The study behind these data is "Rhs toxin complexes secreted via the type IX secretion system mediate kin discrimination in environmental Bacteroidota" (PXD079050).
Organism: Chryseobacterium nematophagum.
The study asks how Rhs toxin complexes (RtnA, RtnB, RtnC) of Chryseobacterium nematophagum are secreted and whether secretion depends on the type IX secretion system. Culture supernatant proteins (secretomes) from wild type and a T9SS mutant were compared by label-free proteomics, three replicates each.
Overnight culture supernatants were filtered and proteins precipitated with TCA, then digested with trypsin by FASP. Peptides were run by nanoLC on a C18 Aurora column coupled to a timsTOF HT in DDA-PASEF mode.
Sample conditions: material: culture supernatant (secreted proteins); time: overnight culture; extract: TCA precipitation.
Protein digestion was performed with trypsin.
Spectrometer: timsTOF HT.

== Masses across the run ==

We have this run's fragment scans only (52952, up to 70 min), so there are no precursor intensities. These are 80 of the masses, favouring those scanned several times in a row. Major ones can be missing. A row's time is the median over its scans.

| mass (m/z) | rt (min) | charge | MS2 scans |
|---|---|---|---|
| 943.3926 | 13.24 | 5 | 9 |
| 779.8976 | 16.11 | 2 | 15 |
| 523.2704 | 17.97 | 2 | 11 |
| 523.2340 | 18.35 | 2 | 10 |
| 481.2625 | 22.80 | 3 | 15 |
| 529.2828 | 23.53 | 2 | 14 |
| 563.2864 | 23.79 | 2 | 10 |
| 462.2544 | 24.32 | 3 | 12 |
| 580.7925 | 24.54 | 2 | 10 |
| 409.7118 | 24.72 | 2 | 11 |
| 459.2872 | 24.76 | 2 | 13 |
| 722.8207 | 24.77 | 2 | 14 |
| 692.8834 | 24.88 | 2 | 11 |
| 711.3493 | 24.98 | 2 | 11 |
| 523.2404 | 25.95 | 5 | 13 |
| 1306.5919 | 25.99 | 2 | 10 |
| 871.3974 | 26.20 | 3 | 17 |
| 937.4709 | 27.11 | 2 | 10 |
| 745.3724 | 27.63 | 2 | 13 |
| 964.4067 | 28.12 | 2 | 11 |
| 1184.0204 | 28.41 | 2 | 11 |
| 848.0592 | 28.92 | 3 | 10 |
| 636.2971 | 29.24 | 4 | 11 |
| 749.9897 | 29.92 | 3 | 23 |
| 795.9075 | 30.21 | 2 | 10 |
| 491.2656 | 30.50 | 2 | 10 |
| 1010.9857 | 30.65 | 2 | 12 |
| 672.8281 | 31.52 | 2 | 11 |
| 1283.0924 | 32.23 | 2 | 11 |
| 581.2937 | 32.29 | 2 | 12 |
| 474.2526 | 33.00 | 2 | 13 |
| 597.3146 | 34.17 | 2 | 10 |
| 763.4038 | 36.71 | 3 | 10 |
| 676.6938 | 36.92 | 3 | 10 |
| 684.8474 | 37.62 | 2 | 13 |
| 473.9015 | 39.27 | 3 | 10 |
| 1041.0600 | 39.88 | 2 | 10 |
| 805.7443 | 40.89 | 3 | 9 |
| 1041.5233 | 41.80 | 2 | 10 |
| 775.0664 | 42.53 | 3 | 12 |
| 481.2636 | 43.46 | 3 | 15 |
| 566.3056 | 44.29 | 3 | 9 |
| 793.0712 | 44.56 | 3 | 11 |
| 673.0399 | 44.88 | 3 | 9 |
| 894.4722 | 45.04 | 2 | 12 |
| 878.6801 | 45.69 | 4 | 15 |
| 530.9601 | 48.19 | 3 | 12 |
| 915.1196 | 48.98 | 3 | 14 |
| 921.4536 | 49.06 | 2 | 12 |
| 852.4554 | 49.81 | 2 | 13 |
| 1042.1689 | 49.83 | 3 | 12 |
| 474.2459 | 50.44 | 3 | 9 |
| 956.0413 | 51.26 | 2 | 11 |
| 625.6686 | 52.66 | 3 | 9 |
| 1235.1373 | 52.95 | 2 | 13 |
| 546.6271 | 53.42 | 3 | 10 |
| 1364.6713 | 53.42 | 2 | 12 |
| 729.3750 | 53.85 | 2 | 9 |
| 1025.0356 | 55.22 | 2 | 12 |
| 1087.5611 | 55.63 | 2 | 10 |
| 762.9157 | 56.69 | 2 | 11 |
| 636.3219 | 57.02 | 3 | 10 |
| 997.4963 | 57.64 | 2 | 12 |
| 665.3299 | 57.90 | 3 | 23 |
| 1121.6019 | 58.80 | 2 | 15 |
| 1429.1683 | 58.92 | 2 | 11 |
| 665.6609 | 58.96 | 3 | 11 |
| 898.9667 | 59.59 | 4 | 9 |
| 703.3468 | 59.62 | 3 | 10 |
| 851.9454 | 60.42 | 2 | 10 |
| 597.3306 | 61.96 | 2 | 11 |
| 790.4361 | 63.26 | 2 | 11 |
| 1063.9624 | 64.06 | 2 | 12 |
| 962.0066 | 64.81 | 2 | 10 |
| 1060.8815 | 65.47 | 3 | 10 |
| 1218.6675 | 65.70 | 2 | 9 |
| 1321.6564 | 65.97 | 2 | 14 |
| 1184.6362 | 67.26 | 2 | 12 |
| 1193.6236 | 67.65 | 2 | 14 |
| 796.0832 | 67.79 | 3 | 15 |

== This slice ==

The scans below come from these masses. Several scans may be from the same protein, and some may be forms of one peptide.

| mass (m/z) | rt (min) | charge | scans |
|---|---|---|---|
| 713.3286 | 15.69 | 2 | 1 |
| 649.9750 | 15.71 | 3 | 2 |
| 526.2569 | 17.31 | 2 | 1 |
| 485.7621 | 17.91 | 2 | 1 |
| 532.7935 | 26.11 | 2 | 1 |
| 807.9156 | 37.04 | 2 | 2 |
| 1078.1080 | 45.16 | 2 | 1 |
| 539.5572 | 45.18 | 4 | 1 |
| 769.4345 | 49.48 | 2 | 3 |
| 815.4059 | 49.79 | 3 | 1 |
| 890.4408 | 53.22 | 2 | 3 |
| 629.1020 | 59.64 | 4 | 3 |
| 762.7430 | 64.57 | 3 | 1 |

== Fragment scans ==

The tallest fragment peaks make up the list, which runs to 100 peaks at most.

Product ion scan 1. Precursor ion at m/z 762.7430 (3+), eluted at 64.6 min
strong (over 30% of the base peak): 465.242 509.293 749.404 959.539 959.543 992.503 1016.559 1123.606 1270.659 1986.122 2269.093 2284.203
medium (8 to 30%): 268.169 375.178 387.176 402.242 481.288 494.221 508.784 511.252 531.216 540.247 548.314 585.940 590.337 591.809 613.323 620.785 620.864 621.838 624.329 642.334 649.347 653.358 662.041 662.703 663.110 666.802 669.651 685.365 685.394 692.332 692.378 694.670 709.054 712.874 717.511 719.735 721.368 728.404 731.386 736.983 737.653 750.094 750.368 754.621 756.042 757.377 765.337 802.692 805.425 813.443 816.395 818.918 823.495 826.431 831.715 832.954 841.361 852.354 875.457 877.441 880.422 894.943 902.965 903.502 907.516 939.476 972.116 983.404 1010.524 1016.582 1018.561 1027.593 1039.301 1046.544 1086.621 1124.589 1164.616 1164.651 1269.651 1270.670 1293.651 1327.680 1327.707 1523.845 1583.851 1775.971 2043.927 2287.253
Possible sequences:
* EGNPILKEELFGPLGMVMIAK (99%)
Assignments: y6 (692.378), y7 (749.404), y9 (959.543), y10 (1016.559), y10(2+) (508.784), y16 (1775.971), y18 (1986.122), y20(3+) (719.735), b5 (511.252), b6 (624.329), b9 (1010.524), b10 (1123.606), b11 (1270.670), b12 (1327.680), b13(2+) (712.874), b5-17 (494.221), b9-18 (992.503)

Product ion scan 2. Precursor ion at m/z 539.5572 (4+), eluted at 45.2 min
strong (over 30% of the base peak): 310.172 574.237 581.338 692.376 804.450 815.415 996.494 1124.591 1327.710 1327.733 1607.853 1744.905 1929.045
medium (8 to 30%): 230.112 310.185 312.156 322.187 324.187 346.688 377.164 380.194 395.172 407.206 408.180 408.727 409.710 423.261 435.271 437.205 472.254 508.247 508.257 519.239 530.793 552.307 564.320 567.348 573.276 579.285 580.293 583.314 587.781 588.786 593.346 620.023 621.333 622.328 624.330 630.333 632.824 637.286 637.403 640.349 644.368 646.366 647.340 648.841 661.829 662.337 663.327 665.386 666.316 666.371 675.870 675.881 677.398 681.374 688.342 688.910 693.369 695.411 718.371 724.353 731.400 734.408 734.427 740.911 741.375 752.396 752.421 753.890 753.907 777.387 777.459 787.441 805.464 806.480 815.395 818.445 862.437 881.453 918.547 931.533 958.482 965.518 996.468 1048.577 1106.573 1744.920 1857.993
Possible sequences:
* ILALHEQLLKDESLEIYK (99%)
Assignments: y2 (310.172), y3 (423.261), y4 (552.307), y5 (665.386), y6 (752.421), y7 (881.453), y8 (996.494), y9 (1124.591), y11(2+) (675.881), y13 (1607.853), y14 (1744.905), y15 (1857.993), y16 (1929.045), y17(3+) (681.374), b6 (677.398), b7 (805.464), b8 (918.547), y5-18(2+) (324.187), y6-18 (734.408), y9-18 (1106.573), y12-17(2+) (731.400), b7-18 (787.441), a7 (777.459), internal ALH (322.187), internal LHE (380.194), internal HEQ (395.172), internal LALH (435.271)

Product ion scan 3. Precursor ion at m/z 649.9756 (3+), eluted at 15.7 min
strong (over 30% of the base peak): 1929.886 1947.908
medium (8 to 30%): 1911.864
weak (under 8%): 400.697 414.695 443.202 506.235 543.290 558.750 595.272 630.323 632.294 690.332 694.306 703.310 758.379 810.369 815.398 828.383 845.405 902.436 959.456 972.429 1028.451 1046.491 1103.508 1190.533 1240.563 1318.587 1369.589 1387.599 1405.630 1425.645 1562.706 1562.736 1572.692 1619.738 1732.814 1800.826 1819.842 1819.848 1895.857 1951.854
Possible sequences:
* QSLGHGQHGSGSGQSPSPSR (99%)
Assignments: y5 (543.290), y6 (630.323), y7 (758.379), y8 (815.398), y10 (959.456), y12 (1103.508), y13 (1240.563), y15 (1425.645), y16 (1562.706), y17 (1619.738), y17(2+) (810.369), y18 (1732.814), y19 (1819.842), b8 (845.405), b9 (902.436), b11 (1046.491), b13 (1190.533), b14 (1318.587), b15 (1405.630), b15(2+) (703.310), b5-17 (506.235), b7-18 (690.332), b8-17 (828.383), b8-17(2+) (414.695), b9-17(2+) (443.202), b10-17 (972.429), b11-18 (1028.451), b12-17(2+) (558.750), b15-18 (1387.599), b15-18(2+) (694.306), b17-17 (1572.692), p (1947.908)

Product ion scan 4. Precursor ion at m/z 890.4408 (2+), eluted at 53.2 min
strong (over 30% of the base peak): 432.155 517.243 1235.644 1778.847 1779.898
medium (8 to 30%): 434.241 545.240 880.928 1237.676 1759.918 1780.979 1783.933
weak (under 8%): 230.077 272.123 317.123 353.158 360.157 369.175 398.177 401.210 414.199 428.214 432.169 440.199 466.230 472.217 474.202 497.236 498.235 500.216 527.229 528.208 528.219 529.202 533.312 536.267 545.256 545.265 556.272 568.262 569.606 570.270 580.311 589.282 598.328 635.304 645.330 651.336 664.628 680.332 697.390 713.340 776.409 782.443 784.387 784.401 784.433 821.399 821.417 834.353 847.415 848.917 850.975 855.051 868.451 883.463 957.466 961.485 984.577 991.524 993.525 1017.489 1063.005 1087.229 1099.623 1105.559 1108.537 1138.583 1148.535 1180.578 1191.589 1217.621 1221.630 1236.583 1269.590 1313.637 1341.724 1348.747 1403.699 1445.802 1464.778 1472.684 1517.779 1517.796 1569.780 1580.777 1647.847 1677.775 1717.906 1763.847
Possible sequences:
* MANDIPFGLSNSVWTK (99%)
Assignments: y3 (434.241), y4 (533.312), y7 (821.417), y9 (991.524), y10 (1138.583), y11 (1235.644), b4 (432.155), b5 (545.240), y11-18 (1217.621), b5-18 (527.229), b5-17 (528.208), a5 (517.243), internal ANDI (414.199)

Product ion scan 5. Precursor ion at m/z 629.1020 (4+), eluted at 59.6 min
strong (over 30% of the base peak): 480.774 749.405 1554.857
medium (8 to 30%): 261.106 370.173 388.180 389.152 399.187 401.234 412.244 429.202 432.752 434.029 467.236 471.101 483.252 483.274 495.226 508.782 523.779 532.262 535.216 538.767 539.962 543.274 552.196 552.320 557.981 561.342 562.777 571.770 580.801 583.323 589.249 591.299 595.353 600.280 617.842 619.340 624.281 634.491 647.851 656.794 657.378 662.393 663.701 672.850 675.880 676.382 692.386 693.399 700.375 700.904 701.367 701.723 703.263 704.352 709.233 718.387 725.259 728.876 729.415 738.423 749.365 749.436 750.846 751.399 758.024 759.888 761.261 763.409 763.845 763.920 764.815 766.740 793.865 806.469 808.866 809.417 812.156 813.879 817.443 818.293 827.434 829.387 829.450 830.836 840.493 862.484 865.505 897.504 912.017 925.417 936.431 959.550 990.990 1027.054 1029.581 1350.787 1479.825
Compared with scan 1, this peptide measures about 227.17 Da heavier. Shared peaks include that scan's y6, y7, y9 and y10(2+). Shifted by that mass: that scan's b5 to 738.423 (b7 here), b10 to 1350.787 (b12 here), b12 to 1554.857 (b14 here).
Possible sequences:
* VKEGNPILKEELFGPLGMVMIAK (90%)
Assignments: y5 (561.342), y6 (692.386), y7 (749.405), y8 (862.484), y9 (959.550), y10(2+) (508.782), b7 (738.423), b11(2+) (619.340), b12 (1350.787), b12(2+) (675.880), b14 (1554.857), b13-18 (1479.825), b15-18(2+) (817.443)

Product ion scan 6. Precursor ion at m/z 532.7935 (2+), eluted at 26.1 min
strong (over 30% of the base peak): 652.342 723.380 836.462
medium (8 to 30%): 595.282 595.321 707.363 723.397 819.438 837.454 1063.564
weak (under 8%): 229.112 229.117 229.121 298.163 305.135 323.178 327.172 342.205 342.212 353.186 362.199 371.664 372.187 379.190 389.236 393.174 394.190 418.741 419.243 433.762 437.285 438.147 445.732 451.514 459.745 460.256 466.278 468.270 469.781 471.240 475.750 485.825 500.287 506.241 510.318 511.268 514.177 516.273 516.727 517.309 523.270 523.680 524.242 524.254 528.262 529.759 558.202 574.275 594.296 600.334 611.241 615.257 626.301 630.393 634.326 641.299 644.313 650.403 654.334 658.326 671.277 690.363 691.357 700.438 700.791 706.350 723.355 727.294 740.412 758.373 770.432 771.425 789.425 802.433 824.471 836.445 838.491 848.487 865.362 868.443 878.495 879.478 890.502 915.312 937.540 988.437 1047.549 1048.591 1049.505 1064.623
Possible sequences:
* DILAGEYRK (99%)
Assignments: y3 (466.278), y4 (595.321), y4(2+) (298.163), y5 (652.342), y6 (723.380), y6(2+) (362.199), y7 (836.462), y7(2+) (418.741), b2 (229.117), b3 (342.205), b8(2+) (459.745), y5-18 (634.326), y6-17 (706.350), y6-18(2+) (353.186), y7-17 (819.438), internal GEYR (506.241), y7(2+) isotope (419.243)

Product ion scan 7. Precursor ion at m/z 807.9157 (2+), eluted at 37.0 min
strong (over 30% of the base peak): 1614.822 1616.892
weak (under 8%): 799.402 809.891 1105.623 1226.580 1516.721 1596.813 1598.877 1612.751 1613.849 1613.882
Possible sequences:
* LGGMARPDLADELEK (60%)
* something else (40%)
Assignments: b12 (1226.580), p-17(2+) (799.402), p (1614.822)

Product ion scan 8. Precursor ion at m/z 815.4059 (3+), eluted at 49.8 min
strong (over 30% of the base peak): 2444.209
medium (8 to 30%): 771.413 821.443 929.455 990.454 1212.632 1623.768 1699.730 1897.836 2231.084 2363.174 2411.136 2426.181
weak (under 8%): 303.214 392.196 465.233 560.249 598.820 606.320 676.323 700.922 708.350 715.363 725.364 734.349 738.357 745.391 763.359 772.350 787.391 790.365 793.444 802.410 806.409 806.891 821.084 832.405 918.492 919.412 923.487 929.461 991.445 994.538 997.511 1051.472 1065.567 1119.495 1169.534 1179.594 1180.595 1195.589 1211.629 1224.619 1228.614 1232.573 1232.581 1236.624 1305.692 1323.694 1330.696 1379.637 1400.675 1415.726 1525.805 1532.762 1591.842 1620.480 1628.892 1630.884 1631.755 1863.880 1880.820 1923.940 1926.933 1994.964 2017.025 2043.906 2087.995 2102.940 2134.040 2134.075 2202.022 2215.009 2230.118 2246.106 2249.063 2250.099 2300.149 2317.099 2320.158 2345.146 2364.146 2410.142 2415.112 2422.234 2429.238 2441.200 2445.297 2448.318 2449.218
Possible sequences:
* KLDYSTIPFFIEAENEEDKR (99%)
Assignments: y2 (303.214), y5 (676.323), y6 (790.365), y7 (919.412), y8 (990.454), y9 (1119.495), y9(2+) (560.249), y10 (1232.573), y11 (1379.637), y13 (1623.768), y17 (2087.995), b6 (708.350), b7 (821.443), b8 (918.492), b9 (1065.567), b10 (1212.632), b13 (1525.805), y6-18 (772.350), b10-17 (1195.589), a7 (793.444), p (2444.209), internal PFF (392.196), internal YSTI (465.233)

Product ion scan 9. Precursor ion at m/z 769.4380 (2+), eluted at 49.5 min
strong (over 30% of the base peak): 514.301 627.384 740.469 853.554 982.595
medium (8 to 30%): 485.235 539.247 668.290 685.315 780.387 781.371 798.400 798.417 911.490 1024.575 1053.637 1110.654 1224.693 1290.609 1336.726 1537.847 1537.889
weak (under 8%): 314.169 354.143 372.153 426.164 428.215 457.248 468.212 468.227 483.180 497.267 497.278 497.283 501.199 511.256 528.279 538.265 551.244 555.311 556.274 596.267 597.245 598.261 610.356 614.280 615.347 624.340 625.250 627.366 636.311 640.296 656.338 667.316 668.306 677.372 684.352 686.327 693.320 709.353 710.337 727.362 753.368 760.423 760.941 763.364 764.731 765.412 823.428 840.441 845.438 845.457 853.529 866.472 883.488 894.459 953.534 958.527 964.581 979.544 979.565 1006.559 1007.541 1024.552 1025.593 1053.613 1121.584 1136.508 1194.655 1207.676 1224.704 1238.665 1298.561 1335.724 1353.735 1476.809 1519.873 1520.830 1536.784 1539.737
Possible sequences:
* ALENGAEIIIPLER (99%)
Assignments: y4 (514.301), y5 (627.384), y6 (740.469), y7 (853.554), y8 (982.595), y9 (1053.637), y10 (1110.654), y11 (1224.693), y12 (1353.735), y12(2+) (677.372), b3 (314.169), b4 (428.215), b5 (485.235), b6 (556.274), b7 (685.315), b8 (798.400), b9 (911.490), b10 (1024.575), y4-17 (497.267), y5-17 (610.356), y8-18 (964.581), y11-17 (1207.676), y12-18 (1335.724), y12-17 (1336.726), b5-17 (468.212), b6-18 (538.265), b6-17 (539.247), b7-18 (667.316), b7-17 (668.290), b8-18 (780.387), b8-17 (781.371), b9-17 (894.459), b10-18 (1006.559), b10-17 (1007.541), a6 (528.279), a9 (883.488), p-18(2+) (760.423), internal ENGA (372.153)

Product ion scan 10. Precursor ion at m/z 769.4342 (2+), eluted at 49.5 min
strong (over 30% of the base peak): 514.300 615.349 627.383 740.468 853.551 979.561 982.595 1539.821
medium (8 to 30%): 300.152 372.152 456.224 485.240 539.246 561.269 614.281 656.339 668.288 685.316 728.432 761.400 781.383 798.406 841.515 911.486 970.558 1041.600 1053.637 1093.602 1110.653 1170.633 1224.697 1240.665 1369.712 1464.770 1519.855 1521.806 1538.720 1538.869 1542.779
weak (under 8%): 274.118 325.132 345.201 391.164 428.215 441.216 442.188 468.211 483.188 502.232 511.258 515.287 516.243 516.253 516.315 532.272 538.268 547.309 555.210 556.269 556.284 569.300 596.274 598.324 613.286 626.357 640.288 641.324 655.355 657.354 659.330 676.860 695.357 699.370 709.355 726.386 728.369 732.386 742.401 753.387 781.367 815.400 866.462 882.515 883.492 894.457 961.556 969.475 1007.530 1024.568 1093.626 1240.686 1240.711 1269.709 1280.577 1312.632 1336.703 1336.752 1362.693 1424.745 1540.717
The same precursor as scan 9 and at about the same time. Recurring here: scan 9's y4, y5, y6, y7, y8, y9, y10 and y11.
Possible sequences:
* ALENGAEIIIPLER (99%)
Assignments: y4 (514.300), y5 (627.383), y6 (740.468), y7 (853.551), y8 (982.595), y9 (1053.637), y10 (1110.653), y11 (1224.697), b4 (428.215), b5 (485.240), b6 (556.269), b7 (685.316), b8 (798.406), b9 (911.486), b10 (1024.568), y10-17 (1093.626), y12-17 (1336.703), b5-17 (468.211), b6-18 (538.268), b6-17 (539.246), b7-17 (668.288), b8-17 (781.367), b9-17 (894.457), a9 (883.492), internal ENGA (372.152)

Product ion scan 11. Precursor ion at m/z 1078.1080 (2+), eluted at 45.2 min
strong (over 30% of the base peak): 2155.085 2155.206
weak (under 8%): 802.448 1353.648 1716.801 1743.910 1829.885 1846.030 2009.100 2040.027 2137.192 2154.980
Possible sequences:
* ILALHEQLLKDESLEIYK (60%)
* something else (40%)
Assignments: b14(2+) (802.448), b16 (1846.030), b17 (2009.100), p (2155.206)

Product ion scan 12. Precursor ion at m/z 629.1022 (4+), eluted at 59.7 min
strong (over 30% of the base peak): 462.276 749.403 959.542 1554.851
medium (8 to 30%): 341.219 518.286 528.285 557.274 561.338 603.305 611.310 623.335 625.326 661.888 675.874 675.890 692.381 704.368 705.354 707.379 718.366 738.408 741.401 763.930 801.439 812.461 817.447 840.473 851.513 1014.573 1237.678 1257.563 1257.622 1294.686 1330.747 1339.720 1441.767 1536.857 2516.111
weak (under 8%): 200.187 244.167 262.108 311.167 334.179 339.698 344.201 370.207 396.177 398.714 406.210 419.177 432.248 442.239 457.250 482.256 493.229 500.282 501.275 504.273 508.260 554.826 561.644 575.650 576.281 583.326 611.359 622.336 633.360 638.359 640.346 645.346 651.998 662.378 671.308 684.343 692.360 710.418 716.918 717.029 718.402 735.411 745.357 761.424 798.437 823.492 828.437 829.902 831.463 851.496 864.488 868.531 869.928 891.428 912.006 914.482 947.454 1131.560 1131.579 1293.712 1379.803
Same precursor as scan 5 and at about the same time. Shared peaks include that scan's b7, b12(2+), b14, y5, y6, y7 and y9.
Possible sequences:
* VKEGNPILKEELFGPLGMVMIAK (99%)
Assignments: y4 (462.276), y5 (561.338), y6 (692.381), y7 (749.403), y9 (959.542), b5 (528.285), b6 (625.326), b7 (738.408), b8 (851.496), b10(2+) (554.826), b11 (1237.678), b12(2+) (675.890), b14 (1554.851), y10-17(2+) (500.282), b14-18 (1536.857), b15-18(2+) (817.447), a7 (710.418), internal VMI (344.201), internal GMVM (419.177)

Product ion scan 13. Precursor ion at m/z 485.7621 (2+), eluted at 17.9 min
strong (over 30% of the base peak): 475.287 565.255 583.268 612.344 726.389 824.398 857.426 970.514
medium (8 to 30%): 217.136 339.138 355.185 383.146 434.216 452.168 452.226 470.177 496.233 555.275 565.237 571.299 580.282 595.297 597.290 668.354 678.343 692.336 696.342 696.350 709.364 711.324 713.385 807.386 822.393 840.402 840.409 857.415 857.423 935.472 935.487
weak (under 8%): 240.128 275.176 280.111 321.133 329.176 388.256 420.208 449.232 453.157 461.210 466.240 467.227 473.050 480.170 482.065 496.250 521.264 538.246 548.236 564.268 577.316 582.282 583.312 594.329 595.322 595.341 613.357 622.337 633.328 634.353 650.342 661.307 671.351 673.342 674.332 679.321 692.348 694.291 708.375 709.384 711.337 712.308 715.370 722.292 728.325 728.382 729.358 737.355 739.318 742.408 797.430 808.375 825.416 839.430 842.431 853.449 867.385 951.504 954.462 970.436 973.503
Possible sequences:
* IMNHSIQK (99%)
Assignments: y2 (275.176), y3 (388.256), y4 (475.287), y5 (612.344), y6 (726.389), y7 (857.426), b4 (496.233), b5 (583.268), b6 (696.350), b7 (824.398), y5-18 (594.329), y5-17 (595.322), y6-18 (708.375), y6-17 (709.364), y6-17(2+) (355.185), y7-18 (839.430), y7-17 (840.402), y7-18(2+) (420.208), b5-18 (565.255), b6-18 (678.343), b6-17 (679.321), b7-17 (807.386), a2 (217.136), a6 (668.354), p (970.514), internal NHS-18 (321.133), internal NHS (339.138), internal MNH (383.146), internal NHSI (452.226), internal HSIQ (466.240)

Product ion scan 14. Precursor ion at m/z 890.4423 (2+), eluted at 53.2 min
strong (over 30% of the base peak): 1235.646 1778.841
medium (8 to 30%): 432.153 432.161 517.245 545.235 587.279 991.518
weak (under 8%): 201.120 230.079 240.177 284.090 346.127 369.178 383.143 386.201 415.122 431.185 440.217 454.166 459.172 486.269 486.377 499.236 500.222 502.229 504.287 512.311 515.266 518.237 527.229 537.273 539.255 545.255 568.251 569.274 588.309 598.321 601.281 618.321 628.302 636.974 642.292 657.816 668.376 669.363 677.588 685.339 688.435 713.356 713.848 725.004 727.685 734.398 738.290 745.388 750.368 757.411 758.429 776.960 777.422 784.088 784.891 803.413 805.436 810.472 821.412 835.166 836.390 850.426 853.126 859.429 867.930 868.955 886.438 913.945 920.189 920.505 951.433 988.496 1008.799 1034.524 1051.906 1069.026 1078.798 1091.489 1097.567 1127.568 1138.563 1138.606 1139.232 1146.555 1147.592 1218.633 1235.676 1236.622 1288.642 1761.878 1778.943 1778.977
Same precursor as scan 4 and at about the same time. Shared peaks include that scan's b4, b5, y7, y9, y10 and y11.
Possible sequences:
* MANDIPFGLSNSVWTK (90%)
Assignments: y6 (734.398), y7 (821.412), y9 (991.518), y10 (1138.606), y11 (1235.646), y11(2+) (618.321), b4 (432.153), b5 (545.235), b6 (642.292), y7-18 (803.413), y11-17 (1218.633), b4-17 (415.122), b5-18 (527.229), a5 (517.245)

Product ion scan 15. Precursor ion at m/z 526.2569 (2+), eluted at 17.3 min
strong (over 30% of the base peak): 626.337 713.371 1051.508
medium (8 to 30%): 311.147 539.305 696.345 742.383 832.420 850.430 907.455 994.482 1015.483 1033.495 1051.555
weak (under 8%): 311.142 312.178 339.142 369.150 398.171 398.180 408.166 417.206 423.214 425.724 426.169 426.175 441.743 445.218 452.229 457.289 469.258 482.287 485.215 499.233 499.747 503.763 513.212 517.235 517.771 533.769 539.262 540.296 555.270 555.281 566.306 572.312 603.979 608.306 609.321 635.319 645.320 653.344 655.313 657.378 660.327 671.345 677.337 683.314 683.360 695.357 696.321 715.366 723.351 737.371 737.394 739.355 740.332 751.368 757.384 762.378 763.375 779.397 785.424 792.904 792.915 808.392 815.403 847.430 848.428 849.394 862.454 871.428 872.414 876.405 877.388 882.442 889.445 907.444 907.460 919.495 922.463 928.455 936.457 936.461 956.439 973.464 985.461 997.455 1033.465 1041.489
Possible sequences:
* GSGHSSGLGHR (99%)
Assignments: y2 (312.178), y4 (482.287), y5 (539.305), y6 (626.337), y7 (713.371), y8 (850.430), y8(2+) (425.724), y9 (907.444), y10 (994.482), b4 (339.142), b5 (426.175), b6 (513.212), b8 (683.314), b9 (740.332), b10 (877.388), y6-17 (609.321), y7-18 (695.357), y7-17 (696.345), y8-18 (832.420), y8-17(2+) (417.206), y9-18 (889.445), y9-18(2+) (445.218), b5-18 (408.166), a4 (311.147), a5 (398.180), a6 (485.215), a8 (655.313), a10 (849.394), p (1051.508), internal SGHS (369.150)

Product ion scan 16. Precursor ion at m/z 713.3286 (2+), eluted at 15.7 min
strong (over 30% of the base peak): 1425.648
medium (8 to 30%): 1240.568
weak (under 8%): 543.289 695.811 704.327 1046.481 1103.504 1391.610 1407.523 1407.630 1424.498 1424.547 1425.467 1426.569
Against scan 3, this peptide measures about 522.26 Da lighter. Recurring here: that scan's y5, y12 and y13.
Possible sequences:
* GQHGSGSGQSPSPSR (90%)
Assignments: y5 (543.289), y11 (1046.481), y12 (1103.504), y13 (1240.568), p-18(2+) (704.327), p (1425.648)

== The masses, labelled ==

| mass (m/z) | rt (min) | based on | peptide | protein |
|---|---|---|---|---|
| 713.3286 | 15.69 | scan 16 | GQHGSGSGQSPSPSR | HRNR of Homo sapiens, a contaminant |
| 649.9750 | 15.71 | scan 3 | QSLGHGQHGSGSGQSPSPSR | HRNR of Homo sapiens, a contaminant |
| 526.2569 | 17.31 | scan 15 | GSGHSSGLGHR | HRNR of Homo sapiens, a contaminant |
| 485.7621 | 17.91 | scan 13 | IMNHSIQK | DUF2520 domain-containing protein (A0A3M7LFB7) |
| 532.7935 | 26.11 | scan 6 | DILAGEYRK | DUF2520 domain-containing protein (A0A3M7LFB7) |
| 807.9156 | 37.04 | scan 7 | LGGMARPDLADELEK (uncertain) | Aldehyde dehydrogenase family protein (A0A3M7L7S5), if the peptide is right |
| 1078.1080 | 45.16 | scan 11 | ILALHEQLLKDESLEIYK (uncertain) | DUF2520 domain-containing protein (A0A3M7LFB7), if the peptide is right |
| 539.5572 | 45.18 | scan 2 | ILALHEQLLKDESLEIYK | DUF2520 domain-containing protein (A0A3M7LFB7) |
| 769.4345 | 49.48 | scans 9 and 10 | ALENGAEIIIPLER | Aldehyde dehydrogenase family protein (A0A3M7L7S5) |
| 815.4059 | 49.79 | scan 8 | KLDYSTIPFFIEAENEEDKR | DUF2520 domain-containing protein (A0A3M7LFB7) |
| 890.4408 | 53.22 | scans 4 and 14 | MANDIPFGLSNSVWTK | Aldehyde dehydrogenase family protein (A0A3M7L7S5) |
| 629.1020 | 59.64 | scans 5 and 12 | VKEGNPILKEELFGPLGMVMIAK | Aldehyde dehydrogenase family protein (A0A3M7L7S5) |
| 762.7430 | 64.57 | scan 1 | EGNPILKEELFGPLGMVMIAK | Aldehyde dehydrogenase family protein (A0A3M7L7S5) |

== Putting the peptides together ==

- Scans 1, 4, 5, 9, 10, 12 and 14: 4 peptides of Aldehyde dehydrogenase family protein (D1632_17390, A0A3M7L7S5). These scans cover residues 299-312, 325-347 and 355-370 of its 430 residues. Scan 7 may belong here too.
- Scans 2, 6, 8 and 13: 4 peptides of DUF2520 domain-containing protein (D1632_02065, A0A3M7LFB7). These scans cover residues 92-100, 114-133 and 220-245 of its 249 residues. Scan 11 may belong here too.
- Scans 3, 15 and 16: 3 peptides of Hornerin (HRNR, Q86YZ3, Homo sapiens), a common contaminant. These scans cover residues 992-1011 and 1043-1053 of its 2850 residues.